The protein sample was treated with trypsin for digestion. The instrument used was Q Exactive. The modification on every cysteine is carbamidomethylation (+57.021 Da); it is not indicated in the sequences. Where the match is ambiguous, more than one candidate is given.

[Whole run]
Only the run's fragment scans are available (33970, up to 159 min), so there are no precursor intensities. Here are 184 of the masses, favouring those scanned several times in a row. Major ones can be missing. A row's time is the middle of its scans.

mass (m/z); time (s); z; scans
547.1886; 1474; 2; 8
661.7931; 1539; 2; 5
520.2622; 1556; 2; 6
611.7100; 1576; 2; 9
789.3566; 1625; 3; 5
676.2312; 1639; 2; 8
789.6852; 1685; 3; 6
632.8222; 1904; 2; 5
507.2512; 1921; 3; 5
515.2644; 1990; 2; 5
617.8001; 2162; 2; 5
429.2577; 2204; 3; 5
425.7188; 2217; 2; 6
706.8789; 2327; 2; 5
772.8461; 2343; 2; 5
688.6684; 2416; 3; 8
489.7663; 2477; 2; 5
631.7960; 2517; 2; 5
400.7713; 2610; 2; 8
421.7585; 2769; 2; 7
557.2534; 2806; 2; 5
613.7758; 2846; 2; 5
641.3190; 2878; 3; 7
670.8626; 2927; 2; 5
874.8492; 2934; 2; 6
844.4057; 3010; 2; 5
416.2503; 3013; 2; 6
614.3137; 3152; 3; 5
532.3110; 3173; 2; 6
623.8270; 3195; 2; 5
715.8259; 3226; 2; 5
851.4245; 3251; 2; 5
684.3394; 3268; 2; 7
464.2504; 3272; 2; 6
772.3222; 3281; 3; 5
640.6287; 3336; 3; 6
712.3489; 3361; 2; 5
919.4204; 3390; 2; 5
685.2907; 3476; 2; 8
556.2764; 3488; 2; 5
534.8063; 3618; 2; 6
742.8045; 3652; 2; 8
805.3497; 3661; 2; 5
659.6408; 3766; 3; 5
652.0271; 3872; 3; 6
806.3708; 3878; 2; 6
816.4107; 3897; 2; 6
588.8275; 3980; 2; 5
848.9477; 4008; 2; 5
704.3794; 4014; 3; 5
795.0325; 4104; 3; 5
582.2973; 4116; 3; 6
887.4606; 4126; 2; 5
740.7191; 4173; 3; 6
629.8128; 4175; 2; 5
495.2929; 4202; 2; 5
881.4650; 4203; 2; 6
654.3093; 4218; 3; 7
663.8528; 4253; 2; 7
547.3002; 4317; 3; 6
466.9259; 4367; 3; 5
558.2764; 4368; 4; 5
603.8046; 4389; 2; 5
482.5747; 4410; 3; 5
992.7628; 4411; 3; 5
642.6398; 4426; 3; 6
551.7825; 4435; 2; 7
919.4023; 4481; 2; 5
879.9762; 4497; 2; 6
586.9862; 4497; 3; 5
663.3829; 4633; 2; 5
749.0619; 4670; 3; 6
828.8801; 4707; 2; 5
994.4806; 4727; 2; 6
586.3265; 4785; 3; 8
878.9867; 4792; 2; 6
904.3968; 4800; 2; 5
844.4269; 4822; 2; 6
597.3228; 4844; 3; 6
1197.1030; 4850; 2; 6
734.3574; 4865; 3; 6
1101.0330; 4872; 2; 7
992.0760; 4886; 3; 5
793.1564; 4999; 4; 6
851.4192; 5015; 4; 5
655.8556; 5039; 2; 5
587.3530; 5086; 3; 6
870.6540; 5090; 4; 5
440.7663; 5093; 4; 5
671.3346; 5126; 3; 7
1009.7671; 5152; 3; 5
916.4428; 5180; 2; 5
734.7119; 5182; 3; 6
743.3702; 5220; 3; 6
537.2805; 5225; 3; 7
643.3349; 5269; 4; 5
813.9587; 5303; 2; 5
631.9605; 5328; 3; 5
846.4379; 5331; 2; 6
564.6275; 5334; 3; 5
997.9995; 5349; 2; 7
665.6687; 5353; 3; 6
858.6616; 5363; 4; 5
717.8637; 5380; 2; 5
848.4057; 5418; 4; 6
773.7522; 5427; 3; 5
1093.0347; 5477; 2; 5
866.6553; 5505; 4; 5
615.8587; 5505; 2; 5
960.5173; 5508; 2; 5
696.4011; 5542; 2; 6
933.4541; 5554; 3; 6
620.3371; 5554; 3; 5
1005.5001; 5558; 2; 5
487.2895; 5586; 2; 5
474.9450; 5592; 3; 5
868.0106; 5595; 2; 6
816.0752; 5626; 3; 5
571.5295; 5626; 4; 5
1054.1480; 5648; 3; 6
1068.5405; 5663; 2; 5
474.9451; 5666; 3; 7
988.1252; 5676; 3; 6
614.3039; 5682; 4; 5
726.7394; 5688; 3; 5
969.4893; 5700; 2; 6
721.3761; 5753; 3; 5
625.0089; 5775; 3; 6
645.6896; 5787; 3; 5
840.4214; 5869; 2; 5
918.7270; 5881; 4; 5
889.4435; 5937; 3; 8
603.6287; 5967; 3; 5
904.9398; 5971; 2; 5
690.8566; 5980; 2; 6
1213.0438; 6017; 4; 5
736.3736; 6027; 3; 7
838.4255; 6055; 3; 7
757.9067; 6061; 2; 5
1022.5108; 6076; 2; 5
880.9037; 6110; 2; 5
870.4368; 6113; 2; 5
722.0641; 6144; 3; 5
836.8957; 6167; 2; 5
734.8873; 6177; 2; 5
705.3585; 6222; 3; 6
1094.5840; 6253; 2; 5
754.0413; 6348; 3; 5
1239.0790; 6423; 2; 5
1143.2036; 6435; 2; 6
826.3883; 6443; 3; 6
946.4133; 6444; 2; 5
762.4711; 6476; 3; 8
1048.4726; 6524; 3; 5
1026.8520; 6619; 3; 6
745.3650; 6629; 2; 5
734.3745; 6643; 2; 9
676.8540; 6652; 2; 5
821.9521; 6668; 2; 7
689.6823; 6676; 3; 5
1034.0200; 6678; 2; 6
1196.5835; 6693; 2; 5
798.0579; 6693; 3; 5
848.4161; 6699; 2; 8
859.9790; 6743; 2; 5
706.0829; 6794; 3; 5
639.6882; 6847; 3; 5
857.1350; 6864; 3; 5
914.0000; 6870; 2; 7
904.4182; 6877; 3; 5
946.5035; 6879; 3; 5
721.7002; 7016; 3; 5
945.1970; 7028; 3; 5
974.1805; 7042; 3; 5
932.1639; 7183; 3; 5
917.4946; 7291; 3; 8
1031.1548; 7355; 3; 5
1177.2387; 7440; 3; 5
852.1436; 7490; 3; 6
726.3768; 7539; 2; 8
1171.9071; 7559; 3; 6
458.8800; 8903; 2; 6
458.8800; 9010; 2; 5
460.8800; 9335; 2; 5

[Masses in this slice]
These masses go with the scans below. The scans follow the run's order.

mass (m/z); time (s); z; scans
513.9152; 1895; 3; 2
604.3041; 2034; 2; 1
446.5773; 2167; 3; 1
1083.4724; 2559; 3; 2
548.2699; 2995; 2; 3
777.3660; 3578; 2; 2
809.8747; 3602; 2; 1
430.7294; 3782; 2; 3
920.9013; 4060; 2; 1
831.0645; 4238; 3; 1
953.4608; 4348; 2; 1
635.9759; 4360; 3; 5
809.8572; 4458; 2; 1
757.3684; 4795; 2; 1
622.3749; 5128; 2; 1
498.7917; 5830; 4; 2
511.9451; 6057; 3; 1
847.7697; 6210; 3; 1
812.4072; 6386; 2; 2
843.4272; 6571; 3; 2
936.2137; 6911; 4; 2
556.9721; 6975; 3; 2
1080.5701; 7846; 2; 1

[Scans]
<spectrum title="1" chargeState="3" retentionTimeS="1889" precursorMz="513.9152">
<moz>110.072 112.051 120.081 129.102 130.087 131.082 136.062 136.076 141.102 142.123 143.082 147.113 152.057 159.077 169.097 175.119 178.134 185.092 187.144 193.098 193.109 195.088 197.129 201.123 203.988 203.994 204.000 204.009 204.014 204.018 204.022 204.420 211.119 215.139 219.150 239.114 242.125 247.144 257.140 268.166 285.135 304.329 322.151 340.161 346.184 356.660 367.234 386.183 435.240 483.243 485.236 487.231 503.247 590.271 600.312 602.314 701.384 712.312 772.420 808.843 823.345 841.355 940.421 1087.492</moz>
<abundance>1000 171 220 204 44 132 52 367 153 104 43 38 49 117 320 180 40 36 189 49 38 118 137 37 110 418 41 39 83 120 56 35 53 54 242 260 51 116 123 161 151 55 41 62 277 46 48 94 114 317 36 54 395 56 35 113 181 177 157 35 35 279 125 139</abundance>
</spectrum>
Sequences that fit:
#1 ITTHFVEGGDHGNR - 99%
What each peak is:
110.07	Imm-H
120.08	Imm-F
175.12	y1
187.14	a2
197.13	b2-H2O
215.14	b2
242.13	y4^2
322.15	internal-TTH-H2O
340.16	internal-TTH
346.18	y3
356.66	y7^2
386.18	internal-THF
483.24	y4
487.23	internal-TTHF
600.31	b5
712.31	y7
823.35	y8-H2O
841.36	y8
940.42	y9
1087.49	y10

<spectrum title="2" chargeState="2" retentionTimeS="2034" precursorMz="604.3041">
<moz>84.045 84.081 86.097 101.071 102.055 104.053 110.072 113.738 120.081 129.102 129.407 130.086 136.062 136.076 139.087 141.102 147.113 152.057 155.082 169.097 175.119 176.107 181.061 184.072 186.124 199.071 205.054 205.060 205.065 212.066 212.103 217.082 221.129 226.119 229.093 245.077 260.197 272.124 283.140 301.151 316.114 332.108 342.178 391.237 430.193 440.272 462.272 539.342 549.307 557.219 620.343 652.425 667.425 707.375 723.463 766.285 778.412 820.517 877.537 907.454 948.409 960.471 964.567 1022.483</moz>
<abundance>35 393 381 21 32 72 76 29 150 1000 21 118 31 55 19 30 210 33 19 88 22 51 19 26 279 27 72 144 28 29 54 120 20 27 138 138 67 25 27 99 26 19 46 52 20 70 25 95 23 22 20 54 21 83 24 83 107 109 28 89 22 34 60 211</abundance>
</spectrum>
Sequences that fit:
#1 GKDEASASAMLK - 99%
What each peak is:
84.05	Imm-E-H2O
84.08	Imm-K-NH3
86.10	Imm-L/I
102.06	Imm-E
104.05	Imm-M
129.10	y1-H2O
130.09	y1-NH3
147.11	y1
169.10	b2-NH3
186.12	b2
260.20	y2
283.14	b3-H2O
301.15	b3
316.11	internal-DEA
391.24	y3
430.19	b4
462.27	y4
549.31	y5
620.34	y6
707.38	y7
778.41	y8
907.45	y9
948.41	b10
1022.48	y10

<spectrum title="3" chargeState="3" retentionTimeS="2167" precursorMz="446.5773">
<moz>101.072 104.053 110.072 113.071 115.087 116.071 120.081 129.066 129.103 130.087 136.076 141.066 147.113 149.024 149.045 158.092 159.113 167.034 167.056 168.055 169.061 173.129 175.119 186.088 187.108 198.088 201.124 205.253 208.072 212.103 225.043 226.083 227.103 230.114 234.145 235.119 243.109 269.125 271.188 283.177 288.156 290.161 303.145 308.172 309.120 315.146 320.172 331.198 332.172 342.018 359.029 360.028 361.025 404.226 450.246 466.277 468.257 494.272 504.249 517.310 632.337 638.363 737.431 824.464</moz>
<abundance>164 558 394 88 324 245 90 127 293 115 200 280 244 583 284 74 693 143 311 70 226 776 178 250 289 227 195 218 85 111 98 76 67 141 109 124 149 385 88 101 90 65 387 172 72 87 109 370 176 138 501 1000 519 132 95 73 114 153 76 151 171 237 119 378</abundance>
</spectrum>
Sequences that fit:
#1 ANGATVSVGIHPSK - 99%
What each peak is:
110.07	Imm-H
129.10	y1-H2O
130.09	y1-NH3
147.11	y1
158.09	a2
169.06	b2-NH3
186.09	b2
212.10	internal-GAT-H2O
226.08	b3-NH3
230.11	internal-GAT
234.15	y2
243.11	b3
288.16	internal-TVS
308.17	internal-GIH
331.20	y3
404.23	y8-NH3^2
450.25	y4-H2O
468.26	y4
638.36	y6
737.43	y7
824.46	y8

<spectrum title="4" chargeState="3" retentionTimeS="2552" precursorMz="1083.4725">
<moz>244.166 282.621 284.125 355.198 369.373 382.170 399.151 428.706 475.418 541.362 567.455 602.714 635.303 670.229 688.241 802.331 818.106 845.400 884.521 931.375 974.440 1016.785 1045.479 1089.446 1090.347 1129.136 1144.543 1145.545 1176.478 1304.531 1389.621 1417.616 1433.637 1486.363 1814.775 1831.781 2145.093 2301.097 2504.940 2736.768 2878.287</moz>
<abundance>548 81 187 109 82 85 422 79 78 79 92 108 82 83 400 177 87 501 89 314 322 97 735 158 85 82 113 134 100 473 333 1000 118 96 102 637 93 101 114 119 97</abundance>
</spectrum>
Sequences that fit:
#1 RTDEGNEEGTSQLPADDSSDVAETNEEQPK - 90%
What each peak is:
244.17	y2
284.13	internal-PAD
355.20	y3-NH3
399.15	internal-PADD
802.33	b7
845.40	y7
931.38	b8
974.44	y8
1045.48	y9
1089.45	b10
1144.54	y10
1145.55	y10 iso1
1176.48	b11
1304.53	b12
1389.62	a13
1417.62	b13
1433.64	y13
1831.78	y17

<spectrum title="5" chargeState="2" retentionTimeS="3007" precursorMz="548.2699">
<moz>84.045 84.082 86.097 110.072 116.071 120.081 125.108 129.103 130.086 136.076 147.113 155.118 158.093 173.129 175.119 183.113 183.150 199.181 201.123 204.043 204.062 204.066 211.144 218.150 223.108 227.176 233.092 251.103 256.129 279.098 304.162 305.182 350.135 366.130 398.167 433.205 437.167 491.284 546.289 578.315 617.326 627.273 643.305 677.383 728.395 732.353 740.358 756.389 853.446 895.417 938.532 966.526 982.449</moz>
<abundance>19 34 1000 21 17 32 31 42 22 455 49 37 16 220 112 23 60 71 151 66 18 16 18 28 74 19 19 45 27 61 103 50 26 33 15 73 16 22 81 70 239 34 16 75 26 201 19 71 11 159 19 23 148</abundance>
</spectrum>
Sequences that fit:
#1 LSYDAIEER - 99%
What each peak is:
84.05	Imm-E-H2O
86.10	Imm-L/I
136.08	Imm-Y
158.09	y1-NH3
173.13	a2
175.12	y1
183.11	b2-H2O
201.12	b2
223.11	internal-SY-CO
233.09	internal-SY-H2O
251.10	internal-SY
279.10	internal-YD
304.16	y2
350.14	internal-YDA
366.13	internal-SYD
433.21	y3
437.17	internal-SYDA
546.29	y4
617.33	y5
732.35	y6
895.42	y7
982.45	y8
Another precursor seems to contribute: LIDREEPIVSSVSAK/3 at m/z 548.31, with y1 147.11, y2 218.15, b2 227.18, y3 305.18, y5 491.28, y6 578.32, y7 677.38, b6 756.39, b7 853.45, b8 966.53

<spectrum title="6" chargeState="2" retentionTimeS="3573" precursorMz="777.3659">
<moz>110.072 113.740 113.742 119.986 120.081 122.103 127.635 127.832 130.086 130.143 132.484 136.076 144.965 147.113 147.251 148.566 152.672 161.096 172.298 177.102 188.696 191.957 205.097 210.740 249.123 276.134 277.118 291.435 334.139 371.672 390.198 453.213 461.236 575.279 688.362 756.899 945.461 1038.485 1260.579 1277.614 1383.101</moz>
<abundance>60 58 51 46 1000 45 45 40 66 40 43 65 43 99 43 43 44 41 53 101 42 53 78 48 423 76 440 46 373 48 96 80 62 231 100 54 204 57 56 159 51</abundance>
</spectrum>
Sequences that fit: unknown

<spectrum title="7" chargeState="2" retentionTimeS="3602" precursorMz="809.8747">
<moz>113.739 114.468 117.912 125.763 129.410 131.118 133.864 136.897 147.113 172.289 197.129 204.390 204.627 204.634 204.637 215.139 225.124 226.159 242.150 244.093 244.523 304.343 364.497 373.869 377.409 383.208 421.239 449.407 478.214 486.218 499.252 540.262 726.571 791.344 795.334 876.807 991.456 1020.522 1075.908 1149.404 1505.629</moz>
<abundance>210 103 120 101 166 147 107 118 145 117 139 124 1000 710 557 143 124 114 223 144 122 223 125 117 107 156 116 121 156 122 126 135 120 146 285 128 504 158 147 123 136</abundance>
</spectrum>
Sequences that fit:
#1 IQQEEPVWMSEDK - 99%
What each peak is:
147.11	y1
225.12	b2-NH3
242.15	b2
383.21	internal-PVW
478.21	y4
499.25	b4
795.33	y6
991.46	y8

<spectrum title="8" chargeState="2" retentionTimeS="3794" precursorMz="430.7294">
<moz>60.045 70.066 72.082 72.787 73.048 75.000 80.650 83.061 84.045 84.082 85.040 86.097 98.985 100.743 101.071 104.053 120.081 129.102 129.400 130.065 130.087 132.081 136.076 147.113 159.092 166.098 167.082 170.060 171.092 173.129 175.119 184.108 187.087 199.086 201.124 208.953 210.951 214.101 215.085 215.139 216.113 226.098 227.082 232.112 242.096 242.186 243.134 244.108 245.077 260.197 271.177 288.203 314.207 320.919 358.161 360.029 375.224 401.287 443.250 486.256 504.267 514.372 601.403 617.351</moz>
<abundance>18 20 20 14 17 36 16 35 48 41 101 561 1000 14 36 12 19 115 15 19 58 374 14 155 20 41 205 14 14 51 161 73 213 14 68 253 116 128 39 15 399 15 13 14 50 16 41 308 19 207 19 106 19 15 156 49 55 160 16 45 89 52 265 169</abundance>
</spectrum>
Sequences that fit:
#1 GWIEDIK - 90%
What each peak is:
84.05	Imm-E-H2O
84.08	Imm-K-NH3
86.10	Imm-L/I
129.10	y1-H2O
130.09	y1-NH3
147.11	y1
159.09	Imm-W
216.11	a2
226.10	b2-H2O
242.19	y2-H2O
244.11	b2
260.20	y2
358.16	internal-IED
375.22	y3
486.26	y4-H2O
504.27	y4
617.35	y5

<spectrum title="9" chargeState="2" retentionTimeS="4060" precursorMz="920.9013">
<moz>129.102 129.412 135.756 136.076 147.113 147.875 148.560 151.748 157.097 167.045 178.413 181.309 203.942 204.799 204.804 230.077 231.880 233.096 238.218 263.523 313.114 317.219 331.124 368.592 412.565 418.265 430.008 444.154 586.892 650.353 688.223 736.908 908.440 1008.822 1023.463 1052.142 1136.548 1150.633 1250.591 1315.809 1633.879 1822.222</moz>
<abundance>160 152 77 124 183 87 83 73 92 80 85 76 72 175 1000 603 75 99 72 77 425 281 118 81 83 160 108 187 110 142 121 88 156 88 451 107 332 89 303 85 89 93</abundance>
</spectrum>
Sequences that fit:
#1 NDTMENLDEETMTGLK - 99%
What each peak is:
129.10	y1-H2O
147.11	y1
230.08	b2
233.10	internal-TM
313.11	b3-H2O
317.22	y3
331.12	b3
418.27	y4
444.15	b4-H2O
650.35	y6
688.22	b6-NH3
908.44	y8
1023.46	y9
1136.55	y10
1250.59	y11

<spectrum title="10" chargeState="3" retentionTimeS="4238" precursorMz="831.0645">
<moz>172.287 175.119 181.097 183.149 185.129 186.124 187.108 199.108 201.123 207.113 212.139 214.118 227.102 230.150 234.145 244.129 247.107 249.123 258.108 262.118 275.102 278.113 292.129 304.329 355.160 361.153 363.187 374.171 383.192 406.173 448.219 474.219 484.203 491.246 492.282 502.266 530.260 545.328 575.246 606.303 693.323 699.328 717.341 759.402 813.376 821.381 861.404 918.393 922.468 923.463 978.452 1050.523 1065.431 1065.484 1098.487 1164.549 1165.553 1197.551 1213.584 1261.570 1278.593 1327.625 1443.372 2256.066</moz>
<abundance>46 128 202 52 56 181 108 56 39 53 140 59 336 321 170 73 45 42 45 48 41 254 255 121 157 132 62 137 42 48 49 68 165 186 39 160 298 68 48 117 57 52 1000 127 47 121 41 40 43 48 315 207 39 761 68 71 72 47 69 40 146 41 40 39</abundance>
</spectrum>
Sequences that fit:
#1 TKPEFGVYQYNVSFNPEQESK - 99%
What each peak is:
186.12	internal-NV-CO
187.11	internal-VS
199.11	internal-PE-CO
212.14	b2-H2O
214.12	internal-NV
227.10	internal-PE
230.15	b2
234.15	y2
258.11	internal-EQ
262.12	internal-FN
278.11	internal-YN
292.13	internal-YQ
355.16	internal-PEQ
363.19	y3
374.17	internal-PEF
406.17	internal-QYN
448.22	internal-GVYQ
474.22	y4-NH3
484.20	internal-PEQE
491.25	y4
502.27	internal-KPEF
530.26	internal-PEFGV
693.32	internal-PEFGVY
699.33	y6-H2O
717.34	y6
759.40	b7
813.38	y7-H2O
922.47	b8
923.46	b8 iso1
978.45	y8
1050.52	b9
1065.48	y9
1164.55	y10
1165.55	y10 iso1
1213.58	b10
1261.57	y11-NH3
1278.59	y11
1327.63	b11

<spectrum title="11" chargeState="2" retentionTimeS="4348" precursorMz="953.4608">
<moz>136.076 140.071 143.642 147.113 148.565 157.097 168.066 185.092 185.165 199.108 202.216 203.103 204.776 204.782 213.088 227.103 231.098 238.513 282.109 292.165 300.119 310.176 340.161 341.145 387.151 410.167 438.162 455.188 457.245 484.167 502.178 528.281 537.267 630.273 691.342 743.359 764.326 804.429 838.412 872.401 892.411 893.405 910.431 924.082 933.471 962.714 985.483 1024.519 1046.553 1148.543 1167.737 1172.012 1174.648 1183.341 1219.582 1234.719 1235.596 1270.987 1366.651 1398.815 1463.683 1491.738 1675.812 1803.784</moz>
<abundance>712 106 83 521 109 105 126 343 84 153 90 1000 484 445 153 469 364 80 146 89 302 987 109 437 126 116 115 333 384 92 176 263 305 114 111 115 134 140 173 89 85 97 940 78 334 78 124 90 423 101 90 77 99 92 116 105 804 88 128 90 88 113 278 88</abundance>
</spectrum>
Sequences that fit:
#1 TEPSDSDKLELYAFYK - 99%
What each peak is:
136.08	Imm-Y
147.11	y1
157.10	internal-PS-CO
185.09	internal-PS
199.11	internal-EP-CO
203.10	a2
213.09	b2-H2O
227.10	internal-EP
231.10	b2
282.11	internal-PSD-H2O
292.17	y2-H2O
300.12	internal-PSD
310.18	y2
387.15	internal-PSDS
457.25	y3
502.18	internal-PSDSD
528.28	y4
630.27	internal-PSDSDK
691.34	y5
804.43	y6
838.41	y14^2
933.47	y7
1046.55	y8
1174.65	y9
1491.74	y12
1675.81	y14

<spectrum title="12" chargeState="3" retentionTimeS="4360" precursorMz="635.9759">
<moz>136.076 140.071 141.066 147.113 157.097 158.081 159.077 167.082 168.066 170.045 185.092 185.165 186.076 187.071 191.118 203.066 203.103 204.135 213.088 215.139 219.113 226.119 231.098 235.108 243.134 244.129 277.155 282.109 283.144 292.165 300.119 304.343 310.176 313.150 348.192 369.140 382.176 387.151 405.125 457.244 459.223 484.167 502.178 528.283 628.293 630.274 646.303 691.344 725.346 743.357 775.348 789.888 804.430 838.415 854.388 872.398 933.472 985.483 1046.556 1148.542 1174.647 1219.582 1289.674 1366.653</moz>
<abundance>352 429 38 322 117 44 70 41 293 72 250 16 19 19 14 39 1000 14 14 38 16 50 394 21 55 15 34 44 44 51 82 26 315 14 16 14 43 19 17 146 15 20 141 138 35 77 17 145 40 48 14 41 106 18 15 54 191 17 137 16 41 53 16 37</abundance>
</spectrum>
The same neutral mass as scan 11, in a different charge state and at about the same time. Shared peaks include that scan's y3, y4, y5, y6, y7, y8, y9 and y14^2.
Sequences that fit:
#1 TEPSDSDKLELYAFYK - 99%
What each peak is:
136.08	Imm-Y
147.11	y1
157.10	internal-PS-CO
167.08	internal-PS-H2O
185.09	internal-PS
191.12	internal-AF-CO
203.07	internal-SD
203.10	a2
213.09	b2-H2O
215.14	internal-LE-CO
219.11	internal-AF
231.10	b2
235.11	internal-YA
243.13	internal-LE
244.13	internal-DK
277.16	internal-LY
282.11	internal-PSD-H2O
292.17	y2-H2O
300.12	internal-PSD
310.18	y2
348.19	internal-LYA
382.18	internal-YAF
387.15	internal-PSDS
405.13	internal-SDSD
457.24	y3
502.18	internal-PSDSD
528.28	y4
630.27	internal-PSDSDK
691.34	y5
725.35	b13^2
789.89	y13^2
804.43	y6
838.42	y14^2
933.47	y7
1046.56	y8
1174.65	y9
1289.67	y10

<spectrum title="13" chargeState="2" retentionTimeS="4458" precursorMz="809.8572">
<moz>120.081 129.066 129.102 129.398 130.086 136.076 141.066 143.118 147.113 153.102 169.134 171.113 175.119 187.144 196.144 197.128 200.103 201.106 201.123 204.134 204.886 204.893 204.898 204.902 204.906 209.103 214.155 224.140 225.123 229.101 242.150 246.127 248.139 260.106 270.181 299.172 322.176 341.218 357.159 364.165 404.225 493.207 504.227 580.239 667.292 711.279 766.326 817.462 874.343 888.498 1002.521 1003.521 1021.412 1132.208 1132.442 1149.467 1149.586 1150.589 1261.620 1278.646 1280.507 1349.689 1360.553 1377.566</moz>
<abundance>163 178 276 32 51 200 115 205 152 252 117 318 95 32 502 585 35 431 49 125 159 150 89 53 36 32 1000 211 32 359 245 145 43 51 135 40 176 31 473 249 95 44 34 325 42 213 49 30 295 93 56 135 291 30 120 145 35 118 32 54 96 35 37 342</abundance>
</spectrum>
Sequences that fit:
#1 QLPMQFYMSECGK - 99%
What each peak is:
120.08	Imm-F
129.10	y1-H2O
130.09	y1-NH3
136.08	Imm-Y
147.11	y1
201.11	internal-PM-CO
204.13	y2
214.16	a2
224.14	b2-H2O
225.12	b2-NH3
229.10	internal-PM
242.15	b2
260.11	internal-MQ
322.18	b3-NH3
357.16	internal-PMQ
364.17	y3
493.21	y4
504.23	internal-PMQF
580.24	y5
667.29	internal-PMQFY
711.28	y6
874.34	y7
1021.41	y8
1132.44	y9-NH3
1149.47	y9
1280.51	y10
1377.57	y11
Another precursor seems to contribute: AVVAQFDAGELITQR/2 at m/z 809.43, with b2 171.11, y1 175.12, b3 270.18, b4 341.22, y3 404.23, y9 1002.52, y10 1149.59

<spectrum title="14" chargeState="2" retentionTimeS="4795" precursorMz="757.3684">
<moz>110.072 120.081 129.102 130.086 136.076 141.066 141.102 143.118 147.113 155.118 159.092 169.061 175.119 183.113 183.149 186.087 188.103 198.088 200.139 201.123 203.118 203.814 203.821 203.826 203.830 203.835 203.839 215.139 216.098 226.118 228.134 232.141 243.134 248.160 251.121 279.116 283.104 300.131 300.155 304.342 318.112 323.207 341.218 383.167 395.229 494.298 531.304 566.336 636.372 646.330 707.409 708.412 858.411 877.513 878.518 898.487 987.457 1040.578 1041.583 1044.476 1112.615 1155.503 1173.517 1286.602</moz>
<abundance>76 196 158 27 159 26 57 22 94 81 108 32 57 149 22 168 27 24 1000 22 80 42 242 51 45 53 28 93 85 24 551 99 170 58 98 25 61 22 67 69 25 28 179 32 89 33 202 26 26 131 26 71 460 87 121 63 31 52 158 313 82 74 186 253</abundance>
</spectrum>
Sequences that fit:
#1 NILEGEPDDWLGR - 99%
What each peak is:
159.09	Imm-W
175.12	y1
200.14	a2
215.14	internal-LE-CO
228.13	b2
232.14	y2
243.13	internal-LE
300.16	internal-LEG
323.21	b3-H2O
341.22	b3
531.30	y4
646.33	y5
858.41	y7
987.46	y8
1044.48	y9
1155.50	y10-H2O
1173.52	y10
1286.60	y11

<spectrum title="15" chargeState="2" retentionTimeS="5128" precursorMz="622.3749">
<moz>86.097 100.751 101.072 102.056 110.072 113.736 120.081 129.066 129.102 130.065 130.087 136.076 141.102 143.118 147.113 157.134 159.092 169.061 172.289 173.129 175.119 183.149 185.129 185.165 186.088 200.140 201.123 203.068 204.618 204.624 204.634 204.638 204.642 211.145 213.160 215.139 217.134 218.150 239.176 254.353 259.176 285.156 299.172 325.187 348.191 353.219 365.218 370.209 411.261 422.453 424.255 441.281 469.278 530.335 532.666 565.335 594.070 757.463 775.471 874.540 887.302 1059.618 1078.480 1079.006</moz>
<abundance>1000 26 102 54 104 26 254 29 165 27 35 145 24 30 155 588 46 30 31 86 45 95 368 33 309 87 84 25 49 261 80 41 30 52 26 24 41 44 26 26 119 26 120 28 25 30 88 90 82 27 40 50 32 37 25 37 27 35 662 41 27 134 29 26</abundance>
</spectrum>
Sequences that fit:
#1 ALGQVPLSLFAK - 99%
What each peak is:
86.10	Imm-L/I
101.07	Imm-Q
120.08	Imm-F
129.10	y1-H2O
130.09	y1-NH3
147.11	y1
157.13	a2
183.15	internal-PL-CO
185.13	b2
186.09	internal-GQ
200.14	y2-H2O
201.12	y2-NH3
211.15	internal-PL
218.15	y2
285.16	internal-GQV
299.17	internal-LGQ
325.19	internal-QVP
348.19	y3-NH3
365.22	y3
370.21	b4
411.26	internal-PLSL
441.28	a5
469.28	b5
565.34	y5
757.46	y7-H2O
775.47	y7
874.54	y8
1059.62	y10

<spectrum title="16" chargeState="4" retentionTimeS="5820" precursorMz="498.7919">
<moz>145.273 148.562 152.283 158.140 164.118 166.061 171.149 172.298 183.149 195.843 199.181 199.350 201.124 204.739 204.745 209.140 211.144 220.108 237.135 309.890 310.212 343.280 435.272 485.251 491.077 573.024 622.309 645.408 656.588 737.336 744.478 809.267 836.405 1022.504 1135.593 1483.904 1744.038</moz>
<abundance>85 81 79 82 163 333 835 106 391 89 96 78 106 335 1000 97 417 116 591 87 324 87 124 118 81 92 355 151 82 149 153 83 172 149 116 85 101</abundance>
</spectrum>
Sequences that fit:
#1 VVVHPIVLLSVVDHFYR - 99%
What each peak is:
171.15	a2
310.21	internal-PIV
435.27	b4
485.25	y3
622.31	y4
645.41	b6
737.34	y5
744.48	b7
836.41	y6
1022.50	y8
1135.59	y9

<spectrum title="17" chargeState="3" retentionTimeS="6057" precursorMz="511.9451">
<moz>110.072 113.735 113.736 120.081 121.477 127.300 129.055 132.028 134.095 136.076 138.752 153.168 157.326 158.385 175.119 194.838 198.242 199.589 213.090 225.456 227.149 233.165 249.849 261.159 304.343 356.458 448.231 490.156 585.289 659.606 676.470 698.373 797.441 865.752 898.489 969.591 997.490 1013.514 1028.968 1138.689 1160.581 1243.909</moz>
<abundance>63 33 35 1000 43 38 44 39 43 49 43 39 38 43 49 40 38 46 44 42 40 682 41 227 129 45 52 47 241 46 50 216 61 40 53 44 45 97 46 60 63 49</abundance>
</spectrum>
Sequences that fit:
#1 LFLFDTVLHSWR - 99%
What each peak is:
110.07	Imm-H
120.08	Imm-F
175.12	y1
233.17	a2
261.16	b2
448.23	y3
585.29	y4
698.37	y5
797.44	y6
898.49	y7
1013.51	y8
1160.58	y9

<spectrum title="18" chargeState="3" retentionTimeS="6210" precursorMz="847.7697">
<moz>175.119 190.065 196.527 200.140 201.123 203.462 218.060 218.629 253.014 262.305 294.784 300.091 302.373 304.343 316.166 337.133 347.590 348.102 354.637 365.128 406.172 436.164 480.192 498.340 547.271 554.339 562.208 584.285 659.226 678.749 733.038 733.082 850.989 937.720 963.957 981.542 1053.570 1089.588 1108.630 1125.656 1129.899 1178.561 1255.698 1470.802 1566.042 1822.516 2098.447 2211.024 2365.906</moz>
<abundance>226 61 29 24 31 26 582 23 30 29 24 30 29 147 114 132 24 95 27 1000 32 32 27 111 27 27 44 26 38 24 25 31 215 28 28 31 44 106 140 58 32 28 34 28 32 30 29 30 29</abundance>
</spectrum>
Sequences that fit:
#1 CGFAGSNFPAFIFPSMVGRPIIR - 90%
What each peak is:
175.12	y1
190.07	a2
218.06	b2
316.17	internal-FPA
337.13	a3
365.13	b3
406.17	internal-GSNF
436.16	b4
498.34	y4
562.21	b6-H2O
850.99	y15^2
981.54	y17^2
1053.57	y19^2
1108.63	y10-NH3
1125.66	y10
1255.70	y11-NH3

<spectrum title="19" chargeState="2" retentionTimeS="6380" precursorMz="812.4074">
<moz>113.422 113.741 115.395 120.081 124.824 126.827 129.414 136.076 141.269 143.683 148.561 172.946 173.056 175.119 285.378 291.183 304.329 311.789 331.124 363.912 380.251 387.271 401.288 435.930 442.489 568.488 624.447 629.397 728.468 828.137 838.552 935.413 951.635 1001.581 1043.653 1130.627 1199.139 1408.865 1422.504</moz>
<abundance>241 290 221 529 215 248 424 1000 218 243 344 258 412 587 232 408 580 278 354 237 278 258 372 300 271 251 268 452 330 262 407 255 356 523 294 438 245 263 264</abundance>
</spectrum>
Sequences that fit:
#1 DGGTYECLVEVLLR - 99%
What each peak is:
136.08	Imm-Y
173.06	b2
175.12	y1
331.12	b4
401.29	y3
629.40	y5
728.47	y6
1001.58	y8
1130.63	y9

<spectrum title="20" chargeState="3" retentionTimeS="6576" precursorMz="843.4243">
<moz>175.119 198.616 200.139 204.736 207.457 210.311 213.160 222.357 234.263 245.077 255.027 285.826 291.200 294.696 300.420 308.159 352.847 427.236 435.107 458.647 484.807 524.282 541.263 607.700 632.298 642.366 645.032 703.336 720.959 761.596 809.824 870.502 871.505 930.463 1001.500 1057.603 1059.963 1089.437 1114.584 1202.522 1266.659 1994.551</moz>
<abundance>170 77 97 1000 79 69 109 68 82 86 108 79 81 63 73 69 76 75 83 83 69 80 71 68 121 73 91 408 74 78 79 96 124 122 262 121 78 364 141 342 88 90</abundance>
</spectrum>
Sequences that fit:
#1 [+42.0106]-MDEIEDKGELLVIANLAEQAER - 90%
What each peak is:
175.12	y1
632.30	y5
703.34	y6
930.46	y8
1001.50	y9
1089.44	b9
1114.58	y10
1202.52	b10

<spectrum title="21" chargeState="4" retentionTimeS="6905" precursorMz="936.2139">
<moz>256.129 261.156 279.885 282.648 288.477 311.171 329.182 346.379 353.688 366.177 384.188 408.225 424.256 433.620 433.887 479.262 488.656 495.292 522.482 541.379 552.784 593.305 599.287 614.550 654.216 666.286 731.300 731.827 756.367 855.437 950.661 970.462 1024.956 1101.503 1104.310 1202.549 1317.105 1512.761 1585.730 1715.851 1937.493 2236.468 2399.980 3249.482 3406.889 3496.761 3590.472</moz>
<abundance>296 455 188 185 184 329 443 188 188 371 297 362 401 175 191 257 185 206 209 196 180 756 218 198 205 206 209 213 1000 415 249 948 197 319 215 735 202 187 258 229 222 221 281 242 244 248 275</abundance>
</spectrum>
Sequences that fit:
#1 GVATLADYTAINAAIGHMISSVPASQTMDVYNAFNK - 90%
What each peak is:
256.13	internal-PAS
261.16	y2
311.17	b4-H2O
329.18	b4
384.19	internal-PASQ
408.23	y3
424.26	b5-H2O
479.26	y4
495.29	b6-H2O
593.31	y5
756.37	y6
855.44	y7
970.46	y8
1101.50	y9
1202.55	y10
1585.73	y14

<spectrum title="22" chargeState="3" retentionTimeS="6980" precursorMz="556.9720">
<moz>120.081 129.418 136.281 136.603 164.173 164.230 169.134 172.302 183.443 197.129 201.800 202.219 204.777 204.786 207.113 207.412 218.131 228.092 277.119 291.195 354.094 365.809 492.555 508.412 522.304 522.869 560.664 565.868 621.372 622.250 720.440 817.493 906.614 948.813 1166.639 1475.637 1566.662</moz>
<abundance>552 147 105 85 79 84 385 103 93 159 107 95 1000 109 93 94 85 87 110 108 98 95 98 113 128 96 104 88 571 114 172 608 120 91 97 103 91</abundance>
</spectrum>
Sequences that fit:
#1 ISFEEFVPVVLSFR - 90%
What each peak is:
120.08	Imm-F
522.30	y4
621.37	y5
720.44	y6
817.49	y7

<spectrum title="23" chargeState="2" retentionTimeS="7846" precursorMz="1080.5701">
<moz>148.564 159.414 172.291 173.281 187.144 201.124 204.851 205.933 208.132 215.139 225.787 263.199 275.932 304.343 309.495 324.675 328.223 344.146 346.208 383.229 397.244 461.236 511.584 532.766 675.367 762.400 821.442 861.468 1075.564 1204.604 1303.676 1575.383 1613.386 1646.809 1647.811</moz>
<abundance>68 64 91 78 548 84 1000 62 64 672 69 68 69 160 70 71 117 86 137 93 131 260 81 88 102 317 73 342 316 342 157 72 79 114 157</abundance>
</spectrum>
Sequences that fit:
#1 TLLSVDDLVEDVVSTLDAQK - 99%
What each peak is:
187.14	a2
201.12	internal-LS
215.14	b2
328.22	b3
344.15	internal-DDL
346.21	y3
397.24	b4-H2O
461.24	y4
675.37	y6
762.40	y7
861.47	y8
1075.56	y10
1204.60	y11
1303.68	y12
1646.81	y15
1647.81	y15 iso1

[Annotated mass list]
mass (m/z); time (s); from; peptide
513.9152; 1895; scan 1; ITTHFVEGGDHGNR
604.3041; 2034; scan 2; GKDEASASAMLK
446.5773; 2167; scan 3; ANGATVSVGIHPSK
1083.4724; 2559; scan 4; RTDEGNEEGTSQLPADDSSDVAETNEEQPK
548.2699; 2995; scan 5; LSYDAIEER
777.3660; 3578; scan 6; no label
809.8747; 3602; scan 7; IQQEEPVWMSEDK
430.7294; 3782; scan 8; GWIEDIK
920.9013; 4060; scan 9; NDTMENLDEETMTGLK
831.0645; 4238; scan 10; TKPEFGVYQYNVSFNPEQESK
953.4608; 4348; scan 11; TEPSDSDKLELYAFYK
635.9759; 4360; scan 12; TEPSDSDKLELYAFYK
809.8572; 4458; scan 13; QLPMQFYMSECGK
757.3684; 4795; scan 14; NILEGEPDDWLGR
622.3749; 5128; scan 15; ALGQVPLSLFAK
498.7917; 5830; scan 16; VVVHPIVLLSVVDHFYR
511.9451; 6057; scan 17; LFLFDTVLHSWR
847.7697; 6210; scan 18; CGFAGSNFPAFIFPSMVGRPIIR
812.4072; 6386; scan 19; DGGTYECLVEVLLR
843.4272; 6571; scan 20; [+42.0106]-MDEIEDKGELLVIANLAEQAER
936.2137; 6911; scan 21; GVATLADYTAINAAIGHMISSVPASQTMDVYNAFNK
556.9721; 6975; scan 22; ISFEEFVPVVLSFR
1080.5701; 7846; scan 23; TLLSVDDLVEDVVSTLDAQK